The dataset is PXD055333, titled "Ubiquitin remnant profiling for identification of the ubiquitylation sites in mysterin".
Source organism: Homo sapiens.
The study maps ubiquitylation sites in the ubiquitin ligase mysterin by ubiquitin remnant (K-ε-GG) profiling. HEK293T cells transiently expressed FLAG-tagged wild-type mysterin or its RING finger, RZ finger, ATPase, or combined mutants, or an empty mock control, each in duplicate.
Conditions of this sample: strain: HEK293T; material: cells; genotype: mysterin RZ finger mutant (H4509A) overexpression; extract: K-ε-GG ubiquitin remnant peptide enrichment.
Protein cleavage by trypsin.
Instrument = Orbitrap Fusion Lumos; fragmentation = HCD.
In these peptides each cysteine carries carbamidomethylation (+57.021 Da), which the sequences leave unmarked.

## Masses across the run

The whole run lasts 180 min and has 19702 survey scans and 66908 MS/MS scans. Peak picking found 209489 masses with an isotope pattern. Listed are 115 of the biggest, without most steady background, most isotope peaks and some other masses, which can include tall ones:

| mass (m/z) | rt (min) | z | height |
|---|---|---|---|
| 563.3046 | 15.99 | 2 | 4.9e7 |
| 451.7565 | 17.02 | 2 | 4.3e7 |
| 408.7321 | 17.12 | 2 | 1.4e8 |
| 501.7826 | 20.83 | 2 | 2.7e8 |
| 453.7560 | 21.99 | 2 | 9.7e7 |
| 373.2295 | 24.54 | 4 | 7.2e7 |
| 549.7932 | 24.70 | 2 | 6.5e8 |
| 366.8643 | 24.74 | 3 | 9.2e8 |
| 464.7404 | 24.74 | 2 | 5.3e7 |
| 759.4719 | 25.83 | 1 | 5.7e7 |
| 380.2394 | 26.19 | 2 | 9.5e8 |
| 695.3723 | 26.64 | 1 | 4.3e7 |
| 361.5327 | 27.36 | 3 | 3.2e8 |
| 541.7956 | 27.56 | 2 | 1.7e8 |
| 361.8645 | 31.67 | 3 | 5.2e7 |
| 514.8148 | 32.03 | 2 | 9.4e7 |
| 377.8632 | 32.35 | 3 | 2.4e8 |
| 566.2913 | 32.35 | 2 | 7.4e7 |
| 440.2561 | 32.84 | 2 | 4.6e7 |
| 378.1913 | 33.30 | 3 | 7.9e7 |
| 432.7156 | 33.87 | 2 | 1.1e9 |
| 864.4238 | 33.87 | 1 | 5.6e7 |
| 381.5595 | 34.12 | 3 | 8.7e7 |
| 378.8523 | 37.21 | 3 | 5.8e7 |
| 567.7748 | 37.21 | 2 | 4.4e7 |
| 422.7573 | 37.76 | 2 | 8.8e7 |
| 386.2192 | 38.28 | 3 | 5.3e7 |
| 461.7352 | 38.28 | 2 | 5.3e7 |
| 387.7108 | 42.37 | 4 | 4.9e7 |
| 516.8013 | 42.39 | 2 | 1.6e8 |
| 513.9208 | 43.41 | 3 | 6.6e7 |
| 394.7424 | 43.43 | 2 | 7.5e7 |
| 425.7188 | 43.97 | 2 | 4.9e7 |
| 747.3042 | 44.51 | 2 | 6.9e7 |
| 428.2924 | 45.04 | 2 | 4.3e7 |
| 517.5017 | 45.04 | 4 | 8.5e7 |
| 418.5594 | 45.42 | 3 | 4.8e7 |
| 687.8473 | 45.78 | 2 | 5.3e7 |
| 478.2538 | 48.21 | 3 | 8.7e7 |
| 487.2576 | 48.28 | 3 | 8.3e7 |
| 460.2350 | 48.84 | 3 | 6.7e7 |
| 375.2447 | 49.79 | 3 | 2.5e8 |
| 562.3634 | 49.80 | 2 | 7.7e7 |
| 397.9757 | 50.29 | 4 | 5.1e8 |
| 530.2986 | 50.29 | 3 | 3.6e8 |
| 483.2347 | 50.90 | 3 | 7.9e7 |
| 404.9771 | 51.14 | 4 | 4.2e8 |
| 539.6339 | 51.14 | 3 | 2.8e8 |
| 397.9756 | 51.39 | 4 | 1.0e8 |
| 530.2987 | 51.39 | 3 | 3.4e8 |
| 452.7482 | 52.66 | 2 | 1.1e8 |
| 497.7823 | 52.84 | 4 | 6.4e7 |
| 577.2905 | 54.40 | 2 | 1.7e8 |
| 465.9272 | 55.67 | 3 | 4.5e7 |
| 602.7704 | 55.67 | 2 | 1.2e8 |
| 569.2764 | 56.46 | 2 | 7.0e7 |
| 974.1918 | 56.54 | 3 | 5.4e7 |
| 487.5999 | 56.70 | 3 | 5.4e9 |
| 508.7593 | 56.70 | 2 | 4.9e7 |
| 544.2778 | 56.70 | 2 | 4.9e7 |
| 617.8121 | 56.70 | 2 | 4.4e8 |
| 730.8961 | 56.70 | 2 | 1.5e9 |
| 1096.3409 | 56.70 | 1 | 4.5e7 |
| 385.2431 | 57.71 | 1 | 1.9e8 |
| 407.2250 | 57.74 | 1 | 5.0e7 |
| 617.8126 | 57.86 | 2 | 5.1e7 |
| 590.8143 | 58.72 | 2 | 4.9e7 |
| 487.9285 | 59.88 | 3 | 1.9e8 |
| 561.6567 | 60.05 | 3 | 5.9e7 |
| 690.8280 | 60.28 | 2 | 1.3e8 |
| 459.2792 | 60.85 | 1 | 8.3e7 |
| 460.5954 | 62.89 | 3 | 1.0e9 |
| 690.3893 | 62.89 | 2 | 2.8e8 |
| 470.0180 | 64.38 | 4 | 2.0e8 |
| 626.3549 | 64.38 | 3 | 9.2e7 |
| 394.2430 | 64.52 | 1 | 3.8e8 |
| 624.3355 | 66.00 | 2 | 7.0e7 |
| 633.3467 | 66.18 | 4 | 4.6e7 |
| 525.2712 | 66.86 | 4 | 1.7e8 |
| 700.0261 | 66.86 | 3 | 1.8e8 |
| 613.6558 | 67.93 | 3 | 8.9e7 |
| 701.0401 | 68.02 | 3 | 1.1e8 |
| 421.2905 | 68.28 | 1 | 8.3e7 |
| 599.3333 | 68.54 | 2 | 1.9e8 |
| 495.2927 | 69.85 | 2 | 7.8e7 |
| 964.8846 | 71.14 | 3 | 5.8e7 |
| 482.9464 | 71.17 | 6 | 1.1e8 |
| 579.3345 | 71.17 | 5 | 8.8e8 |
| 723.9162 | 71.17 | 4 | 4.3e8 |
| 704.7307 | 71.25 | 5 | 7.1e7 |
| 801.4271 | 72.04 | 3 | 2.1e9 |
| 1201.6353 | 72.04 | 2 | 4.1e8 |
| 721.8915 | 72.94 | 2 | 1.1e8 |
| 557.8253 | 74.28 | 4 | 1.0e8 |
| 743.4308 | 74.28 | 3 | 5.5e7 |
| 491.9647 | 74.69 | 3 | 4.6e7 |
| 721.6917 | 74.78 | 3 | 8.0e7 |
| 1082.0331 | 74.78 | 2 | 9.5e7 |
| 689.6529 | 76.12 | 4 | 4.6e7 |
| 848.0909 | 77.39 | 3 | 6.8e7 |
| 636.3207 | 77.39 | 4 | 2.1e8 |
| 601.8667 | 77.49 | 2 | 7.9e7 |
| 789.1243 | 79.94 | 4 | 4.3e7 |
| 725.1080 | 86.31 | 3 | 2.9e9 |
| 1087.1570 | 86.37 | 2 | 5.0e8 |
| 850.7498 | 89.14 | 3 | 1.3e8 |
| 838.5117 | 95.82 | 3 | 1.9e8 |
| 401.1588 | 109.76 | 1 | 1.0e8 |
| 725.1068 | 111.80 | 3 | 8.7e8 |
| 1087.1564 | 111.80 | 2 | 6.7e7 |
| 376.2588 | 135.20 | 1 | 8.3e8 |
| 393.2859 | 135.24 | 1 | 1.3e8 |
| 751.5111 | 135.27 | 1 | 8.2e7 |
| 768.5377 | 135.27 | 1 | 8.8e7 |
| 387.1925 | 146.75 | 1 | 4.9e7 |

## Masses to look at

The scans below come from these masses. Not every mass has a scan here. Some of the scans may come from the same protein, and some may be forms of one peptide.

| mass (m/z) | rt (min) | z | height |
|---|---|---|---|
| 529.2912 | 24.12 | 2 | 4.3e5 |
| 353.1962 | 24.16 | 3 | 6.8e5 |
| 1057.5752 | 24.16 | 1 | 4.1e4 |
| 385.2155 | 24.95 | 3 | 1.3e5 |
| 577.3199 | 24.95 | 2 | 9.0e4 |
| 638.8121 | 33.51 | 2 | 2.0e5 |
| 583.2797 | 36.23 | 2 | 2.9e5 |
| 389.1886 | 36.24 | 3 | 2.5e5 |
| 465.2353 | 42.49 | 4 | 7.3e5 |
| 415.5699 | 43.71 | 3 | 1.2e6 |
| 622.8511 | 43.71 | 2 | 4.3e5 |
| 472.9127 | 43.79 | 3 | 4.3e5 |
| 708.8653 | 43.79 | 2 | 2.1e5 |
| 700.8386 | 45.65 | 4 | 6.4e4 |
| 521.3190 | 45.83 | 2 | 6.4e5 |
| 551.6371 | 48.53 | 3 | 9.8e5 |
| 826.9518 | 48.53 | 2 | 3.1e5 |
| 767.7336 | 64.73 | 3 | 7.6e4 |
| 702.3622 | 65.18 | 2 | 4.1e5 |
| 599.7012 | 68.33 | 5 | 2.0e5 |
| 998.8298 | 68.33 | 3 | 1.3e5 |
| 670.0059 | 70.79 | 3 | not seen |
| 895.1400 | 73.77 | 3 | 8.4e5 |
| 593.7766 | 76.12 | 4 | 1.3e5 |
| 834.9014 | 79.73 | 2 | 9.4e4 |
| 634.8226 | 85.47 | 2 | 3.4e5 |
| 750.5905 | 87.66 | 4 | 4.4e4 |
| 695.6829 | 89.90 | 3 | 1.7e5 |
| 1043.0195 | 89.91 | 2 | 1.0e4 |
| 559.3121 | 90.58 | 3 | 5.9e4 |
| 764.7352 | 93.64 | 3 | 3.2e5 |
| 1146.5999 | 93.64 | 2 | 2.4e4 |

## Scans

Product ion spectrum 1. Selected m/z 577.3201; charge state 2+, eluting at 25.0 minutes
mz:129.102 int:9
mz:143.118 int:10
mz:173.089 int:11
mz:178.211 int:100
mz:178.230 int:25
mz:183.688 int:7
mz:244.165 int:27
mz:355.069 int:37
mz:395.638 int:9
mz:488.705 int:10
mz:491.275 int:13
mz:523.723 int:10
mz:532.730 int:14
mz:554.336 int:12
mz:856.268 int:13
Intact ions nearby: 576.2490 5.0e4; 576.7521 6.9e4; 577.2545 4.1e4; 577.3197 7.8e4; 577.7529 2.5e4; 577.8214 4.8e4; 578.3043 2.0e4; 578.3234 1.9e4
Putative peptide: ATGQK(gg)AAPAPK (prob. 90%)
From: Large ribosomal subunit protein eL14 (RPL14, P50914)
Peak labels: y2 at 244.165; y6 at 554.336; y9^2 at 491.275; b2 at 173.089; y1-H2O at 129.102

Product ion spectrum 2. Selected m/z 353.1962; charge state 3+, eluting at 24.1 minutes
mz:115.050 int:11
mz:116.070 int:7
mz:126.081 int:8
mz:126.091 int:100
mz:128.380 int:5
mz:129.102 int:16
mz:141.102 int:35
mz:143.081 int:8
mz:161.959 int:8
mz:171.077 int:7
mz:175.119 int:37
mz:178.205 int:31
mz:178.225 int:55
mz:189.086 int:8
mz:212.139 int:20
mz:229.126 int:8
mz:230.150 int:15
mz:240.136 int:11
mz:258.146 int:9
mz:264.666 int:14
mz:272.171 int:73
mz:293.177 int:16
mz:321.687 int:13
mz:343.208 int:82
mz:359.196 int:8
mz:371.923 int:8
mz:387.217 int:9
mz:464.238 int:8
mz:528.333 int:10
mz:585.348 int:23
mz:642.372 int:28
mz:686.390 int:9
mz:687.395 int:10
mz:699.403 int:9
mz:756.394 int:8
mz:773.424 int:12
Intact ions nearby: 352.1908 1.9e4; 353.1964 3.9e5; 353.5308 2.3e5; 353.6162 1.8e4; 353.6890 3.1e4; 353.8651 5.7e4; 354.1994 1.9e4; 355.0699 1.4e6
Putative peptide: TKEGKGPNAR (prob. 95%)
From: Chromodomain-helicase-DNA-binding protein 4 (CHD4, Q14839)
Peak labels: y1 at 175.119; y4^2 at 229.126; y6 at 642.372; y6^2 at 321.687; y7 at 699.403; b2 at 230.150; b3 at 359.196; b2-H2O at 212.139

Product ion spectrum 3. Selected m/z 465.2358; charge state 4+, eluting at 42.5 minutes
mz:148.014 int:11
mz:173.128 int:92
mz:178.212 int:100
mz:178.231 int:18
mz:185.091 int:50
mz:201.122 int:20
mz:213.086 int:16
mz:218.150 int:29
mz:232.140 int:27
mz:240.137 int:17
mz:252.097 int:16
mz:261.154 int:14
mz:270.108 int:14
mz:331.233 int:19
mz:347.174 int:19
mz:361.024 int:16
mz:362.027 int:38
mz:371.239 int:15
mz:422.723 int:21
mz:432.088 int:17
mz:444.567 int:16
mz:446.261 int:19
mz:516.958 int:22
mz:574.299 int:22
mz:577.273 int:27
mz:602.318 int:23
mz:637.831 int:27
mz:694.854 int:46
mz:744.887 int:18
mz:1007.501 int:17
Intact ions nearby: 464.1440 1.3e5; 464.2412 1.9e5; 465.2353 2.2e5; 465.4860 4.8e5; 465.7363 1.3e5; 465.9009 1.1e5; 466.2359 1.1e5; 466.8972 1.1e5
Putative peptide: DPGTVANK(gg)KEEEDLAK (prob. 45%); or DPGTVANKK(gg)EEEDLAK (prob. 45%)
The site of the modification is ambiguous.
From: Signal transducing adapter molecule 1 (STAM, Q92783)
Peak labels, assuming the first: y2 at 218.150; y3 at 331.233; y4 at 446.261; y9^2 at 602.318; y11^2 at 694.854; b2 at 213.086; b3 at 270.108; y2-NH3 at 201.122; b3-H2O at 252.097; a2 at 185.091

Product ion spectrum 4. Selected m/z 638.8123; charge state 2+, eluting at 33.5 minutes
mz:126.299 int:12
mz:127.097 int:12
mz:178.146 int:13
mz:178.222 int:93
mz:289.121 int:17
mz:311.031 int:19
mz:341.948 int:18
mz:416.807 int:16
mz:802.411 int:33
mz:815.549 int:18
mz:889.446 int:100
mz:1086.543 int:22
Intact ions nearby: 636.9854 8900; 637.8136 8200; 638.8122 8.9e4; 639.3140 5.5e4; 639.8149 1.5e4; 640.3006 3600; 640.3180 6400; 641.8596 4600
Putative peptide: SSNVSYK(gg)YSK (prob. 45%); or SSNVSYKYSK(gg) (prob. 10%)
The site of the modification is ambiguous.
From: Cation-independent mannose-6-phosphate receptor (IGF2R, P11717), if the peptide is right
Peak labels, assuming the first: y5 at 802.411; y6 at 889.446

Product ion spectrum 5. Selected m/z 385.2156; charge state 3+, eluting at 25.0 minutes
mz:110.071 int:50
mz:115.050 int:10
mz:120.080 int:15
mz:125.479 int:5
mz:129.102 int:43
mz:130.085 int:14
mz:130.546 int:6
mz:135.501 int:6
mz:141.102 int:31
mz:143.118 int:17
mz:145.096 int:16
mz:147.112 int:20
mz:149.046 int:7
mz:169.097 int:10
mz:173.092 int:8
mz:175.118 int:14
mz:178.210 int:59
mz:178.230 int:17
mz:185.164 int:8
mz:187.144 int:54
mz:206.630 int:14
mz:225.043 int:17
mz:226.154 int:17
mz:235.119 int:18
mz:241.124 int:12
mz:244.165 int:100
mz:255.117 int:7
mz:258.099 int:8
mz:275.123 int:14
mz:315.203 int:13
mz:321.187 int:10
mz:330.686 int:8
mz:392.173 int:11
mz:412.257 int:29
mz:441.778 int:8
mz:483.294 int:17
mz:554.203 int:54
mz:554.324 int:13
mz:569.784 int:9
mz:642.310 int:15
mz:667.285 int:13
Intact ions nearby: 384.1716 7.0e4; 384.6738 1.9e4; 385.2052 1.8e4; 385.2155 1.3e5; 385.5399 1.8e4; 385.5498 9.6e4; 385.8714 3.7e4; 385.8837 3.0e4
The same neutral mass as scan 1, at another charge and at about the same time. Shared peaks include scan 1's b2, y2 and y6.
Putative peptide: ATGQK(gg)AAPAPK (prob. 99%)
From: Large ribosomal subunit protein eL14 (RPL14, P50914)
Peak labels: y1 at 147.112; y2 at 244.165; y3 at 315.203; y4 at 412.257; y4^2 at 206.630; y5 at 483.294; y6 at 554.324; b2 at 173.092; y1-H2O at 129.102; y1-NH3 at 130.085; y2-H2O at 226.154; a2 at 145.096

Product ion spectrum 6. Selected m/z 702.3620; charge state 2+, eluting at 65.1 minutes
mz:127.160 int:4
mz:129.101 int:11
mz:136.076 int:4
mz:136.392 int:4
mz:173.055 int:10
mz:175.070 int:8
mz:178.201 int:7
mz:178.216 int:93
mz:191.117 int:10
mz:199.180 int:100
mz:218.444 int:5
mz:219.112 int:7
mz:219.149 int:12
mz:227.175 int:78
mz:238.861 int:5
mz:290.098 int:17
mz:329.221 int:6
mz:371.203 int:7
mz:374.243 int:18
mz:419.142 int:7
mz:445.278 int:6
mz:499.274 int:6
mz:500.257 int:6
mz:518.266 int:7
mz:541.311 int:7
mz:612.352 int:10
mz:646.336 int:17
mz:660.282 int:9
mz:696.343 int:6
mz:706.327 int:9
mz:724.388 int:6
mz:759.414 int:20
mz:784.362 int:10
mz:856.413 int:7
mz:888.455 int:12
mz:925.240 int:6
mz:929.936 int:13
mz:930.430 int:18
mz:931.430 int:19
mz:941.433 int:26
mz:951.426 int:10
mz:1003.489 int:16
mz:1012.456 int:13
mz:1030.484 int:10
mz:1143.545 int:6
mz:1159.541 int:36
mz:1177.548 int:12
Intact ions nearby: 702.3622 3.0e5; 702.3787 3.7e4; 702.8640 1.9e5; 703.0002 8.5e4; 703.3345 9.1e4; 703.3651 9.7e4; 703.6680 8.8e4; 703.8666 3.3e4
Putative peptide: unknown

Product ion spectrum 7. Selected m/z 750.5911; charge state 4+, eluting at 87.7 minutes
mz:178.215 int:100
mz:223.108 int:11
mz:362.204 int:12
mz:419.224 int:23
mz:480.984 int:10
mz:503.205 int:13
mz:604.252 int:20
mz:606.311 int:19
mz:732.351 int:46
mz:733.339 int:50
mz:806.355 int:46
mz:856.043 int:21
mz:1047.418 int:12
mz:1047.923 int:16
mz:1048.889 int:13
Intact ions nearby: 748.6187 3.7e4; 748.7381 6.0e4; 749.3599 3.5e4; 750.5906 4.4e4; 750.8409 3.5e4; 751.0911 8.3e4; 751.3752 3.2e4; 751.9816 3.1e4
Putative peptide: unidentified

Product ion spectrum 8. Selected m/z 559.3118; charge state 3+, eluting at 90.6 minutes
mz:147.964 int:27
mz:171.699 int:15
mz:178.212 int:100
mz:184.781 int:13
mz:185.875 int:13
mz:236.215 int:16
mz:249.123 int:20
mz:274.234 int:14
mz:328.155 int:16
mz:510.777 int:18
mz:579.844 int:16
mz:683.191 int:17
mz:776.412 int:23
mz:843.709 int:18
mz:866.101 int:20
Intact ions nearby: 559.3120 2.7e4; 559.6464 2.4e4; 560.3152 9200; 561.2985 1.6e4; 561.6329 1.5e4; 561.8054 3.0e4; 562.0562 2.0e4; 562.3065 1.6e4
Putative peptide: FEQIVGILDK(gg)MIR (prob. 60%)
From: Ephrin type-A receptor 7 (EPHA7, Q15375), if the peptide is right
Peak labels: y5 at 776.412; y9^2 at 579.844; a2 at 249.123

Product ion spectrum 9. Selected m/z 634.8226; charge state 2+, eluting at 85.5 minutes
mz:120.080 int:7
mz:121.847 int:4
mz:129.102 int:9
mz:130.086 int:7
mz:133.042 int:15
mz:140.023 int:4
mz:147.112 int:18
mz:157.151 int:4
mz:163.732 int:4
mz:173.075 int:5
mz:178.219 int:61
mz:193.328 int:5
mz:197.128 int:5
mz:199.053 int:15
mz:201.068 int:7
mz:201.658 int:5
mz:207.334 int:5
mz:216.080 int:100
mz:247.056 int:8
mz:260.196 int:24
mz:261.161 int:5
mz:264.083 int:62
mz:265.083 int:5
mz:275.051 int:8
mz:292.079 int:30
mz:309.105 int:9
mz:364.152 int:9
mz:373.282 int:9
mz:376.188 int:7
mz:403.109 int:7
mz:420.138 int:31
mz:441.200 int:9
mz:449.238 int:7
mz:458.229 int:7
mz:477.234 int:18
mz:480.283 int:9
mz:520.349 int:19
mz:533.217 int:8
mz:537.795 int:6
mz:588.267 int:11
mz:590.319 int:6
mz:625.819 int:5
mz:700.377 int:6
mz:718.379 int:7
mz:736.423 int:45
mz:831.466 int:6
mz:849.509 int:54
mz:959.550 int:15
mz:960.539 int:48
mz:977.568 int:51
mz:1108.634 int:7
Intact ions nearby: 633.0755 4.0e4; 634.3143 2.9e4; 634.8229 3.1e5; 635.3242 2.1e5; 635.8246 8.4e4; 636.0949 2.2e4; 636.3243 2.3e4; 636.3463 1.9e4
Putative peptide: CMQLTDFILK (prob. 99%)
From: Large ribosomal subunit protein eL14 (RPL14, P50914)
Peak labels: y1 at 147.112; y2 at 260.196; y3 at 373.282; y4 at 520.349; y6 at 736.423; y7 at 849.509; y8 at 977.568; b2 at 292.079; b3 at 420.138; b4 at 533.217; y1-H2O at 129.102; y1-NH3 at 130.086; y8-H2O at 959.550; y8-NH3 at 960.539; y8-H2O^2 at 480.283; b3-NH3 at 403.109; a1 at 133.042; a2 at 264.083; parent-H2O^2 at 625.819; int. FI at 261.161; int. TDF at 364.152; int. DFI at 376.188; int. LTDF at 477.234; imm(F) at 120.080

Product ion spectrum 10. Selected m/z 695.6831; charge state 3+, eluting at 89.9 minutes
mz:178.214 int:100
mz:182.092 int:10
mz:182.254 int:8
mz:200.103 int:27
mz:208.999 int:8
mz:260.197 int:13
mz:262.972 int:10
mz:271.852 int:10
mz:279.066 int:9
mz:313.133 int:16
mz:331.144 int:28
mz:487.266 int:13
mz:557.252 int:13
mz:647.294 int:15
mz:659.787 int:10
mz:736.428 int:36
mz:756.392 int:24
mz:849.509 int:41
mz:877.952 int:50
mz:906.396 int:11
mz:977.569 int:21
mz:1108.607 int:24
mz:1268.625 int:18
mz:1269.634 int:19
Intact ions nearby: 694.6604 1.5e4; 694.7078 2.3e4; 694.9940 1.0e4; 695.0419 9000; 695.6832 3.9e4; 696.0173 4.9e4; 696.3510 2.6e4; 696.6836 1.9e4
Compared with scan 9, this peptide measures about 816.40 Da heavier. Shared peaks include scan 9's y2, y6, y7 and y8.
Putative peptide: QAMPFK(gg)CMQLTDFILK (prob. 99%)
From: Large ribosomal subunit protein eL14 (RPL14, P50914)
Peak labels: y2 at 260.197; y6 at 736.428; y7 at 849.509; y8 at 977.569; y9 at 1108.607; y13^2 at 877.952; b2 at 200.103; b3 at 331.144; b2-H2O at 182.092; b3-H2O at 313.133; b5-H2O at 557.252; int. PFK(gg) at 487.266; int. PFK(gg)C at 647.294; int. PFK(gg)CMQ at 906.396

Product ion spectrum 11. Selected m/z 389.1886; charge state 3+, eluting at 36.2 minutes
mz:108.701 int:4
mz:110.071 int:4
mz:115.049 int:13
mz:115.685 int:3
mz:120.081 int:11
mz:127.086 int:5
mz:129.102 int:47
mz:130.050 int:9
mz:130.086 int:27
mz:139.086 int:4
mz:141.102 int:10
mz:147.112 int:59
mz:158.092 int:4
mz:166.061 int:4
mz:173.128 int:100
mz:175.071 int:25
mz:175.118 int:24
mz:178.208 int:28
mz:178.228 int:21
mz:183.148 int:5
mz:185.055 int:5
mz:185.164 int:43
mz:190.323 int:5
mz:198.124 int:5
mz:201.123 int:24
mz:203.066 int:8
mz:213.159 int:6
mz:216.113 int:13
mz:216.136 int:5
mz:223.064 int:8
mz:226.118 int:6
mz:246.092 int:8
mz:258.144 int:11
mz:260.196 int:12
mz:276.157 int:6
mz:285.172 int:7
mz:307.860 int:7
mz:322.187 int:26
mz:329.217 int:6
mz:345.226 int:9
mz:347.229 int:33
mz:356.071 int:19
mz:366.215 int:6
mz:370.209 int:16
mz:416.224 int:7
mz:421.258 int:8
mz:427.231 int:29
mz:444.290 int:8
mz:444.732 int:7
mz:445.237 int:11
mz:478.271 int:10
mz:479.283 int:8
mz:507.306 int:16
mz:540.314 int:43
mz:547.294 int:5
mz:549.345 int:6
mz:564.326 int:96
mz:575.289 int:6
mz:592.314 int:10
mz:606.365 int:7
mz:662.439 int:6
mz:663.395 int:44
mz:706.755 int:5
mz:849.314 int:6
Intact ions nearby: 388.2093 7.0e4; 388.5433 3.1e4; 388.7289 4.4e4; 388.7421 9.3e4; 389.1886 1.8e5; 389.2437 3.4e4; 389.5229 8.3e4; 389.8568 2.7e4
Putative peptide: DSEK(gg)NMSIK (prob. 99%)
From: 26S proteasome regulatory subunit 8 (PSMC5, P62195)
Peak labels: y1 at 147.112; y2 at 260.196; y3 at 347.229; y4 at 478.271; y5 at 592.314; b2 at 203.066; y1-H2O at 129.102; y1-NH3 at 130.086; y3-H2O at 329.217; y5-NH3 at 575.289; b2-H2O at 185.055; a2 at 175.071

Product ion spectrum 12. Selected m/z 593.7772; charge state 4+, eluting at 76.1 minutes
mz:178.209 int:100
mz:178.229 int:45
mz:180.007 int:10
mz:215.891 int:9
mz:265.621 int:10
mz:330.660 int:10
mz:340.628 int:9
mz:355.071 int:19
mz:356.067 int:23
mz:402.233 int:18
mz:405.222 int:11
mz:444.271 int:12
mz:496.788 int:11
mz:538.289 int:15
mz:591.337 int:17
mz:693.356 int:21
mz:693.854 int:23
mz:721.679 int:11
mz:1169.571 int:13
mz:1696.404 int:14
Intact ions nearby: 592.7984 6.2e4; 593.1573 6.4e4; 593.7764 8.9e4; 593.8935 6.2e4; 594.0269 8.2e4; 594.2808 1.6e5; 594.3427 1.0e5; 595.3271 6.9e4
Putative peptide: ADQEGDEELYFHFK(gg)FPGTK (prob. 60%)
From: Ephrin type-A receptor 7 (EPHA7, Q15375), if the peptide is right
Peak labels: y4 at 402.233; y8^2 at 538.289; y10^2 at 693.356; y10^2 13C at 693.854

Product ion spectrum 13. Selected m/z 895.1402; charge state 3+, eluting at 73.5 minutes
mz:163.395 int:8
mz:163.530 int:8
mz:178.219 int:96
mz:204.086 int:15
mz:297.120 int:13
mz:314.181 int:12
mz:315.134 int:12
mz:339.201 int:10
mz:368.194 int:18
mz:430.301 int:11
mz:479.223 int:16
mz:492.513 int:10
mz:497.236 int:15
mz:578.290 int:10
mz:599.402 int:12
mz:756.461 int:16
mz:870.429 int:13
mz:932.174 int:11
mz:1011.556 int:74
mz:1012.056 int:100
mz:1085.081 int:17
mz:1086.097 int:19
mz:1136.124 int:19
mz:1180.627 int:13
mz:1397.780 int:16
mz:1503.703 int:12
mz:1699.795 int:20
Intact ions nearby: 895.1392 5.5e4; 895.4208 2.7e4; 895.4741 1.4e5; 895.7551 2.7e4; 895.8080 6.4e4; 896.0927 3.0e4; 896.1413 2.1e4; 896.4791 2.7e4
Putative peptide: EQGVTFPAIGSQAAEQAK(gg)ASPALVAK (prob. 60%)
From: Signal transducing adapter molecule 1 (STAM, Q92783), if the peptide is right
Peak labels: y4 at 430.301; y8 at 756.461; y13 at 1397.780; y20^2 at 1011.556; y21^2 at 1085.081; b3 at 315.134; b3-H2O at 297.120; b5-H2O at 497.236; int. PAIG at 339.201; y20^2 13C at 1012.056

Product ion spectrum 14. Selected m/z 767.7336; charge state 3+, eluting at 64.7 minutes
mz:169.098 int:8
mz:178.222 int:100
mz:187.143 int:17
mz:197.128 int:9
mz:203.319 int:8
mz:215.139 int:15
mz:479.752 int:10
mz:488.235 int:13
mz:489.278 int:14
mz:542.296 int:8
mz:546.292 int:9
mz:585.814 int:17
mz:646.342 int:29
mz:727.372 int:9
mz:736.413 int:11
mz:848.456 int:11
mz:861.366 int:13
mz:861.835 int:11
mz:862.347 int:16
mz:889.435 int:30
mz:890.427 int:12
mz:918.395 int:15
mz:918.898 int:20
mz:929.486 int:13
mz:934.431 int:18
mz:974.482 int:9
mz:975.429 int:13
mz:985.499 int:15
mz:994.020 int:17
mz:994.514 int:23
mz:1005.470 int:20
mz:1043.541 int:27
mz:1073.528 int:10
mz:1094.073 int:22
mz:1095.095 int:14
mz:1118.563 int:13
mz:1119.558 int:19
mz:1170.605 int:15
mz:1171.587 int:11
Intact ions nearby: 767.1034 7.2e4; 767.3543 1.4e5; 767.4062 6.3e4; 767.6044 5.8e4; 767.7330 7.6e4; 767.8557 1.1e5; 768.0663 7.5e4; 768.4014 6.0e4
Putative peptide: NLK(gg)EQGVTFPAIGSQAAEQAK (prob. 90%)
From: Signal transducing adapter molecule 1 (STAM, Q92783)
Peak labels: y5 at 546.292; y9 at 889.435; y12 at 1170.605; y12^2 at 585.814; y20^2 at 1094.073; b5 at 727.372; y10-NH3 at 985.499

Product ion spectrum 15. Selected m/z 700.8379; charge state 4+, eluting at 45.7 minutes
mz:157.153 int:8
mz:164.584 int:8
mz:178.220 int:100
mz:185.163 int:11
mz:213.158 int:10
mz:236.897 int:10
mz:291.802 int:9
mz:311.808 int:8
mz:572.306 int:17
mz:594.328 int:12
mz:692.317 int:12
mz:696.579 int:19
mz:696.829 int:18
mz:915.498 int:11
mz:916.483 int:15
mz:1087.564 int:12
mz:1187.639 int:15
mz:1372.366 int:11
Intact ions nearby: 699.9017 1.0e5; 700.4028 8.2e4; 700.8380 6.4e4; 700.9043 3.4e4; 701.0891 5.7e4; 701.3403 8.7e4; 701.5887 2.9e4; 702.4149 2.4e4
Putative peptide: WSMPELAEVEENK(gg)KMSQPGSPSPK (prob. 15%); or WSMPELAEVEENKK(gg)MSQPGSPSPK (prob. 15%)
The site of the modification is ambiguous.
From: Chromodomain-helicase-DNA-binding protein 4 (CHD4, Q14839), if the peptide is right
Peak labels, assuming the first: y6 at 572.306; parent-NH3^4 at 696.579; parent-NH3^4 13C at 696.829

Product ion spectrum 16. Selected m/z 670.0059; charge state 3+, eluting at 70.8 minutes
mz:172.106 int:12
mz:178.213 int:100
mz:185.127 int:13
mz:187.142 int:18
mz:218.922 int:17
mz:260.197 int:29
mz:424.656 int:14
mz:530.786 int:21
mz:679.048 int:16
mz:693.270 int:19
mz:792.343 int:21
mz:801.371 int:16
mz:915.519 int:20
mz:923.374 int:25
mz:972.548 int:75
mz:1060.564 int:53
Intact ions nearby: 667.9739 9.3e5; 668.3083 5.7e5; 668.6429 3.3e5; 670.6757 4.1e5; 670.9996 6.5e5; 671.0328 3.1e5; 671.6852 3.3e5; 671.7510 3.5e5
Putative peptide: VPDSTYEMIGGLDK(gg)QIK (prob. 85%)
From: 26S proteasome regulatory subunit 8 (PSMC5, P62195)
Peak labels: y2 at 260.197; y7 at 915.519; y8 at 972.548; b7 at 792.343; b8 at 923.374; int. PDSTYE at 693.270

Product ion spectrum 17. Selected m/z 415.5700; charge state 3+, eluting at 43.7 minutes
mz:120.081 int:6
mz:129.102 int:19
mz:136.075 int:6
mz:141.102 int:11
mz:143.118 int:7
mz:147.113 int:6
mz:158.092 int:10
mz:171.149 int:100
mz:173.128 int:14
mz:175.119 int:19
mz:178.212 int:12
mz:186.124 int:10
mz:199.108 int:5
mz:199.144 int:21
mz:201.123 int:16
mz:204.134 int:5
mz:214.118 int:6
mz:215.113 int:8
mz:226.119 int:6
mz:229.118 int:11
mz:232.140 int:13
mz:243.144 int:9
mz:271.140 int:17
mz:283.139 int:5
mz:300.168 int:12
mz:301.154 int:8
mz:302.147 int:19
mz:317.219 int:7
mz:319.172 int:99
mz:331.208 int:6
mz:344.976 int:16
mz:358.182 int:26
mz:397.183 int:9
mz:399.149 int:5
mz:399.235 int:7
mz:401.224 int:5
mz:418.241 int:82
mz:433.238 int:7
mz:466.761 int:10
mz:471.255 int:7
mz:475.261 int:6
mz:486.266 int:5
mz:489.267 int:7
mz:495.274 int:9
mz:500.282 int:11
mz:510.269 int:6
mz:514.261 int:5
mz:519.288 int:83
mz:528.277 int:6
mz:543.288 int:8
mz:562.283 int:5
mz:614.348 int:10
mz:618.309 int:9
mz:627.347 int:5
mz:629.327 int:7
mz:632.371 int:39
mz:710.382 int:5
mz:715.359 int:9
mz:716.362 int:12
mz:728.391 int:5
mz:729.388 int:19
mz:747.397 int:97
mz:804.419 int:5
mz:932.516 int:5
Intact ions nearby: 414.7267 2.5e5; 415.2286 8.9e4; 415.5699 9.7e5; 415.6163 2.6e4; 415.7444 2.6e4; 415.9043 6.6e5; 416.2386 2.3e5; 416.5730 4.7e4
Putative peptide: VVGK(gg)DLTVSGR (prob. 99%)
From: EKC/KEOPS complex subunit LAGE3 (LAGE3, Q14657)
Peak labels: y1 at 175.119; y2 at 232.140; y3 at 319.172; y4 at 418.241; y5 at 519.288; y6 at 632.371; y7 at 747.397; y8^2 at 495.274; b2 at 199.144; y1-NH3 at 158.092; y2-NH3 at 215.113; y3-NH3 at 302.147; y7-H2O at 729.388; y8-H2O^2 at 486.266; a2 at 171.149; int. TV-CO at 173.128; int. TV at 201.123; int. DL at 229.118; int. GK(gg) at 300.168; int. VGK(gg) at 399.235; int. K(gg)DL at 471.255; int. VGK(gg)D at 514.261; int. GK(gg)DL at 528.277

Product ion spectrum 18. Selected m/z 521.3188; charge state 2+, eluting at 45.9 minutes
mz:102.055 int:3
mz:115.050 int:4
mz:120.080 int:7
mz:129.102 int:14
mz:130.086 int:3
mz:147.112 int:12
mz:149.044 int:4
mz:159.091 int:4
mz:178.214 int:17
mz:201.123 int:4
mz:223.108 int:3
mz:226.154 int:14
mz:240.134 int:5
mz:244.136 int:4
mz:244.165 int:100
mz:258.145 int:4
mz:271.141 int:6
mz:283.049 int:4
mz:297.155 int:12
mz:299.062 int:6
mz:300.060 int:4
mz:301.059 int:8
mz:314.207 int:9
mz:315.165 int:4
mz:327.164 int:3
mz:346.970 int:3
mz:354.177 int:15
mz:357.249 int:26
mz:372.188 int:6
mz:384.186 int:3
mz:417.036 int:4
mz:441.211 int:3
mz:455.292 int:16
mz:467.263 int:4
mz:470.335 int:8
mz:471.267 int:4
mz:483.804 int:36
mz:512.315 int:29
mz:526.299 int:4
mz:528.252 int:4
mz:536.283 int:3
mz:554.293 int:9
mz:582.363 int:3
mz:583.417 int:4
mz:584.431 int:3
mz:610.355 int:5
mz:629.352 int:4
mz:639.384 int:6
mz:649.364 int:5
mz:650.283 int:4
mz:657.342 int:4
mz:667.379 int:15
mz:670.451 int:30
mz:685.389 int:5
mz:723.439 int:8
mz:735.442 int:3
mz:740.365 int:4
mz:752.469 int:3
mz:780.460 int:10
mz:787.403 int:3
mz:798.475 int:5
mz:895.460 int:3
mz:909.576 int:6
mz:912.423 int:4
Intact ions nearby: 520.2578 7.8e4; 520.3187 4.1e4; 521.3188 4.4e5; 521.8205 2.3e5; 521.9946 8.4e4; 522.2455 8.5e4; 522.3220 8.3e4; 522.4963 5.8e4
Putative peptide: EK(gg)SIILPK (prob. 99%)
From: Interferon gamma receptor 1 (IFNGR1, P15260)
Peak labels: y1 at 147.112; y2 at 244.165; y3 at 357.249; y4 at 470.335; y5 at 583.417; y6 at 670.451; b2 at 372.188; b5 at 685.389; b6 at 798.475; y1-H2O at 129.102; y1-NH3 at 130.086; y2-H2O at 226.154; b2-H2O at 354.177; b3-H2O at 441.211; b4-H2O at 554.293; b5-H2O at 667.379; b6-H2O at 780.460; a1 at 102.055; parent-H2O^2 at 512.315; int. SI at 201.123; int. SII at 314.207

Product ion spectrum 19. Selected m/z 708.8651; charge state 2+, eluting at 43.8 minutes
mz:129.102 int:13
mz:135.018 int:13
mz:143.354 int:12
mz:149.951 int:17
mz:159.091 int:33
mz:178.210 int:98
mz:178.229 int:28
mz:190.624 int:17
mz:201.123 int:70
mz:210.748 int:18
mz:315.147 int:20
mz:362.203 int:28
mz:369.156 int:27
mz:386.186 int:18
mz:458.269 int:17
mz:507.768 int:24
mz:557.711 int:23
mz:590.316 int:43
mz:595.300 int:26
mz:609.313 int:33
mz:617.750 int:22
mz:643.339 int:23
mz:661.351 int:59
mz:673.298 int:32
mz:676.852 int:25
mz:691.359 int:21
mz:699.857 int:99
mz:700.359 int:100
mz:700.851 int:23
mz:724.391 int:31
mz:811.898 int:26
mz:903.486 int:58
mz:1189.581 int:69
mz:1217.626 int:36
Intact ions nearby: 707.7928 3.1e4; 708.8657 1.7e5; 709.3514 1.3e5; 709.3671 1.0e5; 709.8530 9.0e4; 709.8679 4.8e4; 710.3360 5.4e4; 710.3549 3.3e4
Putative peptide: QAWQK(gg)ADINTK (prob. 99%)
From: Large ribosomal subunit protein eL14 (RPL14, P50914)
Peak labels: y3 at 362.203; y5 at 590.316; y6 at 661.351; y7 at 903.486; y9 at 1217.626; y9^2 at 609.313; b3 at 386.186; y1-H2O at 129.102; y4-NH3 at 458.269; y6-H2O at 643.339; y8-NH3^2 at 507.768; b3-NH3 at 369.156; parent-H2O^2 at 699.857; parent-NH3^2 at 700.359; int. WQ at 315.147; imm(W) at 159.091

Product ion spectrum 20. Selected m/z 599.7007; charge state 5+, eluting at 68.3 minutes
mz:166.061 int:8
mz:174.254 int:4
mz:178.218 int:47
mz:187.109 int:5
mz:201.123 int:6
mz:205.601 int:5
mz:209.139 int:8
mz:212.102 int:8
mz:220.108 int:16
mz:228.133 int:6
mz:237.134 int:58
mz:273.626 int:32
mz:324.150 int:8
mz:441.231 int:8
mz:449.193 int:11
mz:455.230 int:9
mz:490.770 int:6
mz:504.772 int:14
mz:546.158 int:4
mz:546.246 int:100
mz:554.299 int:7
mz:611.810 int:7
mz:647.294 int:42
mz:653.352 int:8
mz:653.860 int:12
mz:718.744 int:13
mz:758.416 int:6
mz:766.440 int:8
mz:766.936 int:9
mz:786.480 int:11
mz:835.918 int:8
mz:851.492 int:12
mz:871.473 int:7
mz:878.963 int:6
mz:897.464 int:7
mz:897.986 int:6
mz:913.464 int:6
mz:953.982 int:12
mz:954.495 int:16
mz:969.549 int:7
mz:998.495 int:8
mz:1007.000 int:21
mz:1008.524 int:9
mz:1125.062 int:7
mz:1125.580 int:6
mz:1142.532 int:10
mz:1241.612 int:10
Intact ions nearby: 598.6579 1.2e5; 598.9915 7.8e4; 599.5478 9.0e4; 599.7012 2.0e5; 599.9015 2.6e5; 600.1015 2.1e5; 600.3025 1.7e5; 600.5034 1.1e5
Putative peptide: VHPEGK(gg)FVVDVDKNIDINDVTPNCR (prob. 90%)
From: 26S proteasome regulatory subunit 8 (PSMC5, P62195)
Peak labels: y3 at 449.193; y4 at 546.246; y4^2 at 273.626; y5 at 647.294; y5^2 at 324.150; b2 at 237.134; b7^2 at 455.230; b8 at 1008.524; b8^2 at 504.772; b9^2 at 554.299; b10^2 at 611.810; b11^3 at 441.231; b16^2 at 953.982; b19^2 at 1125.062; a2 at 209.139; int. VT at 201.123; int. PN at 212.102; int. NI at 228.133

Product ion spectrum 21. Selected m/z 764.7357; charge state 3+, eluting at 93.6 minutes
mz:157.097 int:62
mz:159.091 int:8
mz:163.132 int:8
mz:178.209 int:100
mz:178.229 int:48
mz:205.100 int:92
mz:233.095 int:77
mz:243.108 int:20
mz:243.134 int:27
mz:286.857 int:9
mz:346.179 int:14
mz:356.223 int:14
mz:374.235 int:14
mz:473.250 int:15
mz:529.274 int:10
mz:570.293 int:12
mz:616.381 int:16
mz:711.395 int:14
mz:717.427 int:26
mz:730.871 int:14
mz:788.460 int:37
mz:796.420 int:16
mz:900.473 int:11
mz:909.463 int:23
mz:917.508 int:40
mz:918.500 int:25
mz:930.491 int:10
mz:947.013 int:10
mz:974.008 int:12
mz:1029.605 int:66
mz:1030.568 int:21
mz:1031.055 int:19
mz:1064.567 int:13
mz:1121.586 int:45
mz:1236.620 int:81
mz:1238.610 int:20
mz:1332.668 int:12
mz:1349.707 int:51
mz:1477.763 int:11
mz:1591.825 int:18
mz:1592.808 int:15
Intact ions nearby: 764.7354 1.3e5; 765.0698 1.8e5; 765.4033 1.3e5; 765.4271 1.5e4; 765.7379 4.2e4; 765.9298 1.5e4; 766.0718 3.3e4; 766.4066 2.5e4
Putative peptide: TMLELLNQLDGFEATK(gg)NIK (prob. 98%)
From: 26S proteasome regulatory subunit 8 (PSMC5, P62195)
Peak labels: y3 at 374.235; y4 at 616.381; y5 at 717.427; y6 at 788.460; y7 at 917.508; y8 at 1064.567; y9 at 1121.586; y10 at 1236.620; y11 at 1349.707; y12 at 1477.763; y13 at 1591.825; y13^2 at 796.420; y16^2 at 974.008; y17^2 at 1030.568; b2 at 233.095; b3 at 346.179; y7-NH3 at 900.473; y11-NH3 at 1332.668; y12-NH3^2 at 730.871; b5-H2O at 570.293; a2 at 205.100; int. NQ at 243.108; int. LE at 243.134; int. ATK(gg)N at 529.274

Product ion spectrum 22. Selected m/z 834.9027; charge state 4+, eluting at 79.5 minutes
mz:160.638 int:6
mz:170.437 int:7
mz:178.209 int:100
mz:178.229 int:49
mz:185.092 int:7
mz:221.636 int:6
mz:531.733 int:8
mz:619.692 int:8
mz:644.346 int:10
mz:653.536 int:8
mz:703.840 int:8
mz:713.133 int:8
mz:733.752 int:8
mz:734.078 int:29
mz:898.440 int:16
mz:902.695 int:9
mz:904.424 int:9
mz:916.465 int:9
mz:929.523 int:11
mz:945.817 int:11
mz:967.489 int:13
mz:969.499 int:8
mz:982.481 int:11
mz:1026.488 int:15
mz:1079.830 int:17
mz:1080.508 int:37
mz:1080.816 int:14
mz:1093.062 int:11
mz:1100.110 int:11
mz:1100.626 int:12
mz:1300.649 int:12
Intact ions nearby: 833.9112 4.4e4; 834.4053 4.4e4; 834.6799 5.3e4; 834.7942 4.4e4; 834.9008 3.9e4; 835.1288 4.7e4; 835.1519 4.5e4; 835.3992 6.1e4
Putative peptide: no confident match

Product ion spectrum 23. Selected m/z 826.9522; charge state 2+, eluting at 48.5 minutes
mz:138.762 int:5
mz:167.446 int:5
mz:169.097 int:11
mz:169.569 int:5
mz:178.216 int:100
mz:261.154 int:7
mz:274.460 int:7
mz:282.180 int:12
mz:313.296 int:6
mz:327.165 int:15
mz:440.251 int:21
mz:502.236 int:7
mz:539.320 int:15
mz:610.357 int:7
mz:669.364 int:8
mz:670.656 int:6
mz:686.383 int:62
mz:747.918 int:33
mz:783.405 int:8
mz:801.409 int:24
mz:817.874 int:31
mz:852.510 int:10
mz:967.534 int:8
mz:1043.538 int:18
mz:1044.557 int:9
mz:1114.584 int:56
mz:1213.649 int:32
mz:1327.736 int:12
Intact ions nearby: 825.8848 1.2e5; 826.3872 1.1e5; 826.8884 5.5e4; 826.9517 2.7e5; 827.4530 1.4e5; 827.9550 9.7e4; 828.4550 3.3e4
Putative peptide: ASPALVAK(gg)DPGTVANK (prob. 99%)
From: Signal transducing adapter molecule 1 (STAM, Q92783)
Peak labels: y2 at 261.154; y7 at 686.383; y8 at 801.409; y9 at 1043.538; y10 at 1114.584; y11 at 1213.649; y14^2 at 747.918; b4 at 327.165; b5 at 440.251; b6 at 539.320; b7 at 610.357; y7-NH3 at 669.364; y8-H2O at 783.405; int. PA at 169.097; int. PAL at 282.180

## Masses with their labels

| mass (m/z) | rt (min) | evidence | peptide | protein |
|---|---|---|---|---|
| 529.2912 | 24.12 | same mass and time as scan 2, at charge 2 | TKEGKGPNAR | CHD4 |
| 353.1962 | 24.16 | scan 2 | TKEGKGPNAR | CHD4 |
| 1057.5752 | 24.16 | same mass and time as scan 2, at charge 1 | TKEGKGPNAR | CHD4 |
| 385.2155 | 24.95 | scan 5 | ATGQK(gg)AAPAPK | RPL14 |
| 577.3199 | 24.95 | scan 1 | ATGQK(gg)AAPAPK | RPL14 |
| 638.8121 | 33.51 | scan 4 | SSNVSYK(gg)YSK (only a guess) | IGF2R, if the peptide is right |
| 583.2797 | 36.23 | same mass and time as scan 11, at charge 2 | DSEK(gg)NMSIK | PSMC5 |
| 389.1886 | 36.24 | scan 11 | DSEK(gg)NMSIK | PSMC5 |
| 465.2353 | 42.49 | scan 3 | DPGTVANK(gg)KEEEDLAK (site uncertain) | STAM |
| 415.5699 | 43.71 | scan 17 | VVGK(gg)DLTVSGR | LAGE3 |
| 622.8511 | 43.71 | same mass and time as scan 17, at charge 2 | VVGK(gg)DLTVSGR | LAGE3 |
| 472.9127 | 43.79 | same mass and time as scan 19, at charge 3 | QAWQK(gg)ADINTK | RPL14 |
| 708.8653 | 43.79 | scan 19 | QAWQK(gg)ADINTK | RPL14 |
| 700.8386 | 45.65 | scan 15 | WSMPELAEVEENK(gg)KMSQPGSPSPK (only a guess) | CHD4, if the peptide is right |
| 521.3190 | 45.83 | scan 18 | EK(gg)SIILPK | IFNGR1 |
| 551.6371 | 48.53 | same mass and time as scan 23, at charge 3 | ASPALVAK(gg)DPGTVANK | STAM |
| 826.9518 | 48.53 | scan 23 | ASPALVAK(gg)DPGTVANK | STAM |
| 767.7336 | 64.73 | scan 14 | NLK(gg)EQGVTFPAIGSQAAEQAK | STAM |
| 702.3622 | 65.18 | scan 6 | unlabelled | - |
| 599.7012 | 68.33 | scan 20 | VHPEGK(gg)FVVDVDKNIDINDVTPNCR | PSMC5 |
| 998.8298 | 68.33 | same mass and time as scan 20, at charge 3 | VHPEGK(gg)FVVDVDKNIDINDVTPNCR | PSMC5 |
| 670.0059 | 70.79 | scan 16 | VPDSTYEMIGGLDK(gg)QIK | PSMC5 |
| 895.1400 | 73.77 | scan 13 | EQGVTFPAIGSQAAEQAK(gg)ASPALVAK (uncertain) | STAM, if the peptide is right |
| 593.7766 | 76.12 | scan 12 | ADQEGDEELYFHFK(gg)FPGTK (uncertain) | EPHA7, if the peptide is right |
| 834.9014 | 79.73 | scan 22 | unlabelled | - |
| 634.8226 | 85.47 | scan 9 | CMQLTDFILK | RPL14 |
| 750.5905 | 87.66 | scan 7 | unlabelled | - |
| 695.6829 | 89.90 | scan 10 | QAMPFK(gg)CMQLTDFILK | RPL14 |
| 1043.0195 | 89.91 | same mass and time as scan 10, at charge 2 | QAMPFK(gg)CMQLTDFILK | RPL14 |
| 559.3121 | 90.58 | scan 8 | FEQIVGILDK(gg)MIR (uncertain) | EPHA7, if the peptide is right |
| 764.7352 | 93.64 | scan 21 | TMLELLNQLDGFEATK(gg)NIK | PSMC5 |
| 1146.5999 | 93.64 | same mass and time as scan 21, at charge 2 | TMLELLNQLDGFEATK(gg)NIK | PSMC5 |

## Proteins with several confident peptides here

- Scans 1, 5, 9, 10 and 19: 4 peptides of Large ribosomal subunit protein eL14 (RPL14, P50914). These scans cover residues 48-63, 75-85 and 183-193 of its 215 residues.
- Scans 3, 14 and 23: 3 peptides of Signal transducing adapter molecule 1 (STAM, Q92783). These scans cover residues 134-178 of its 540 residues. Scan 13 may belong here too.
- Scans 11, 16, 20 and 21: 4 peptides of 26S proteasome regulatory subunit 8 (PSMC5, P62195). These scans cover residues 89-113, 143-159, 272-290 and 394-402 of its 406 residues.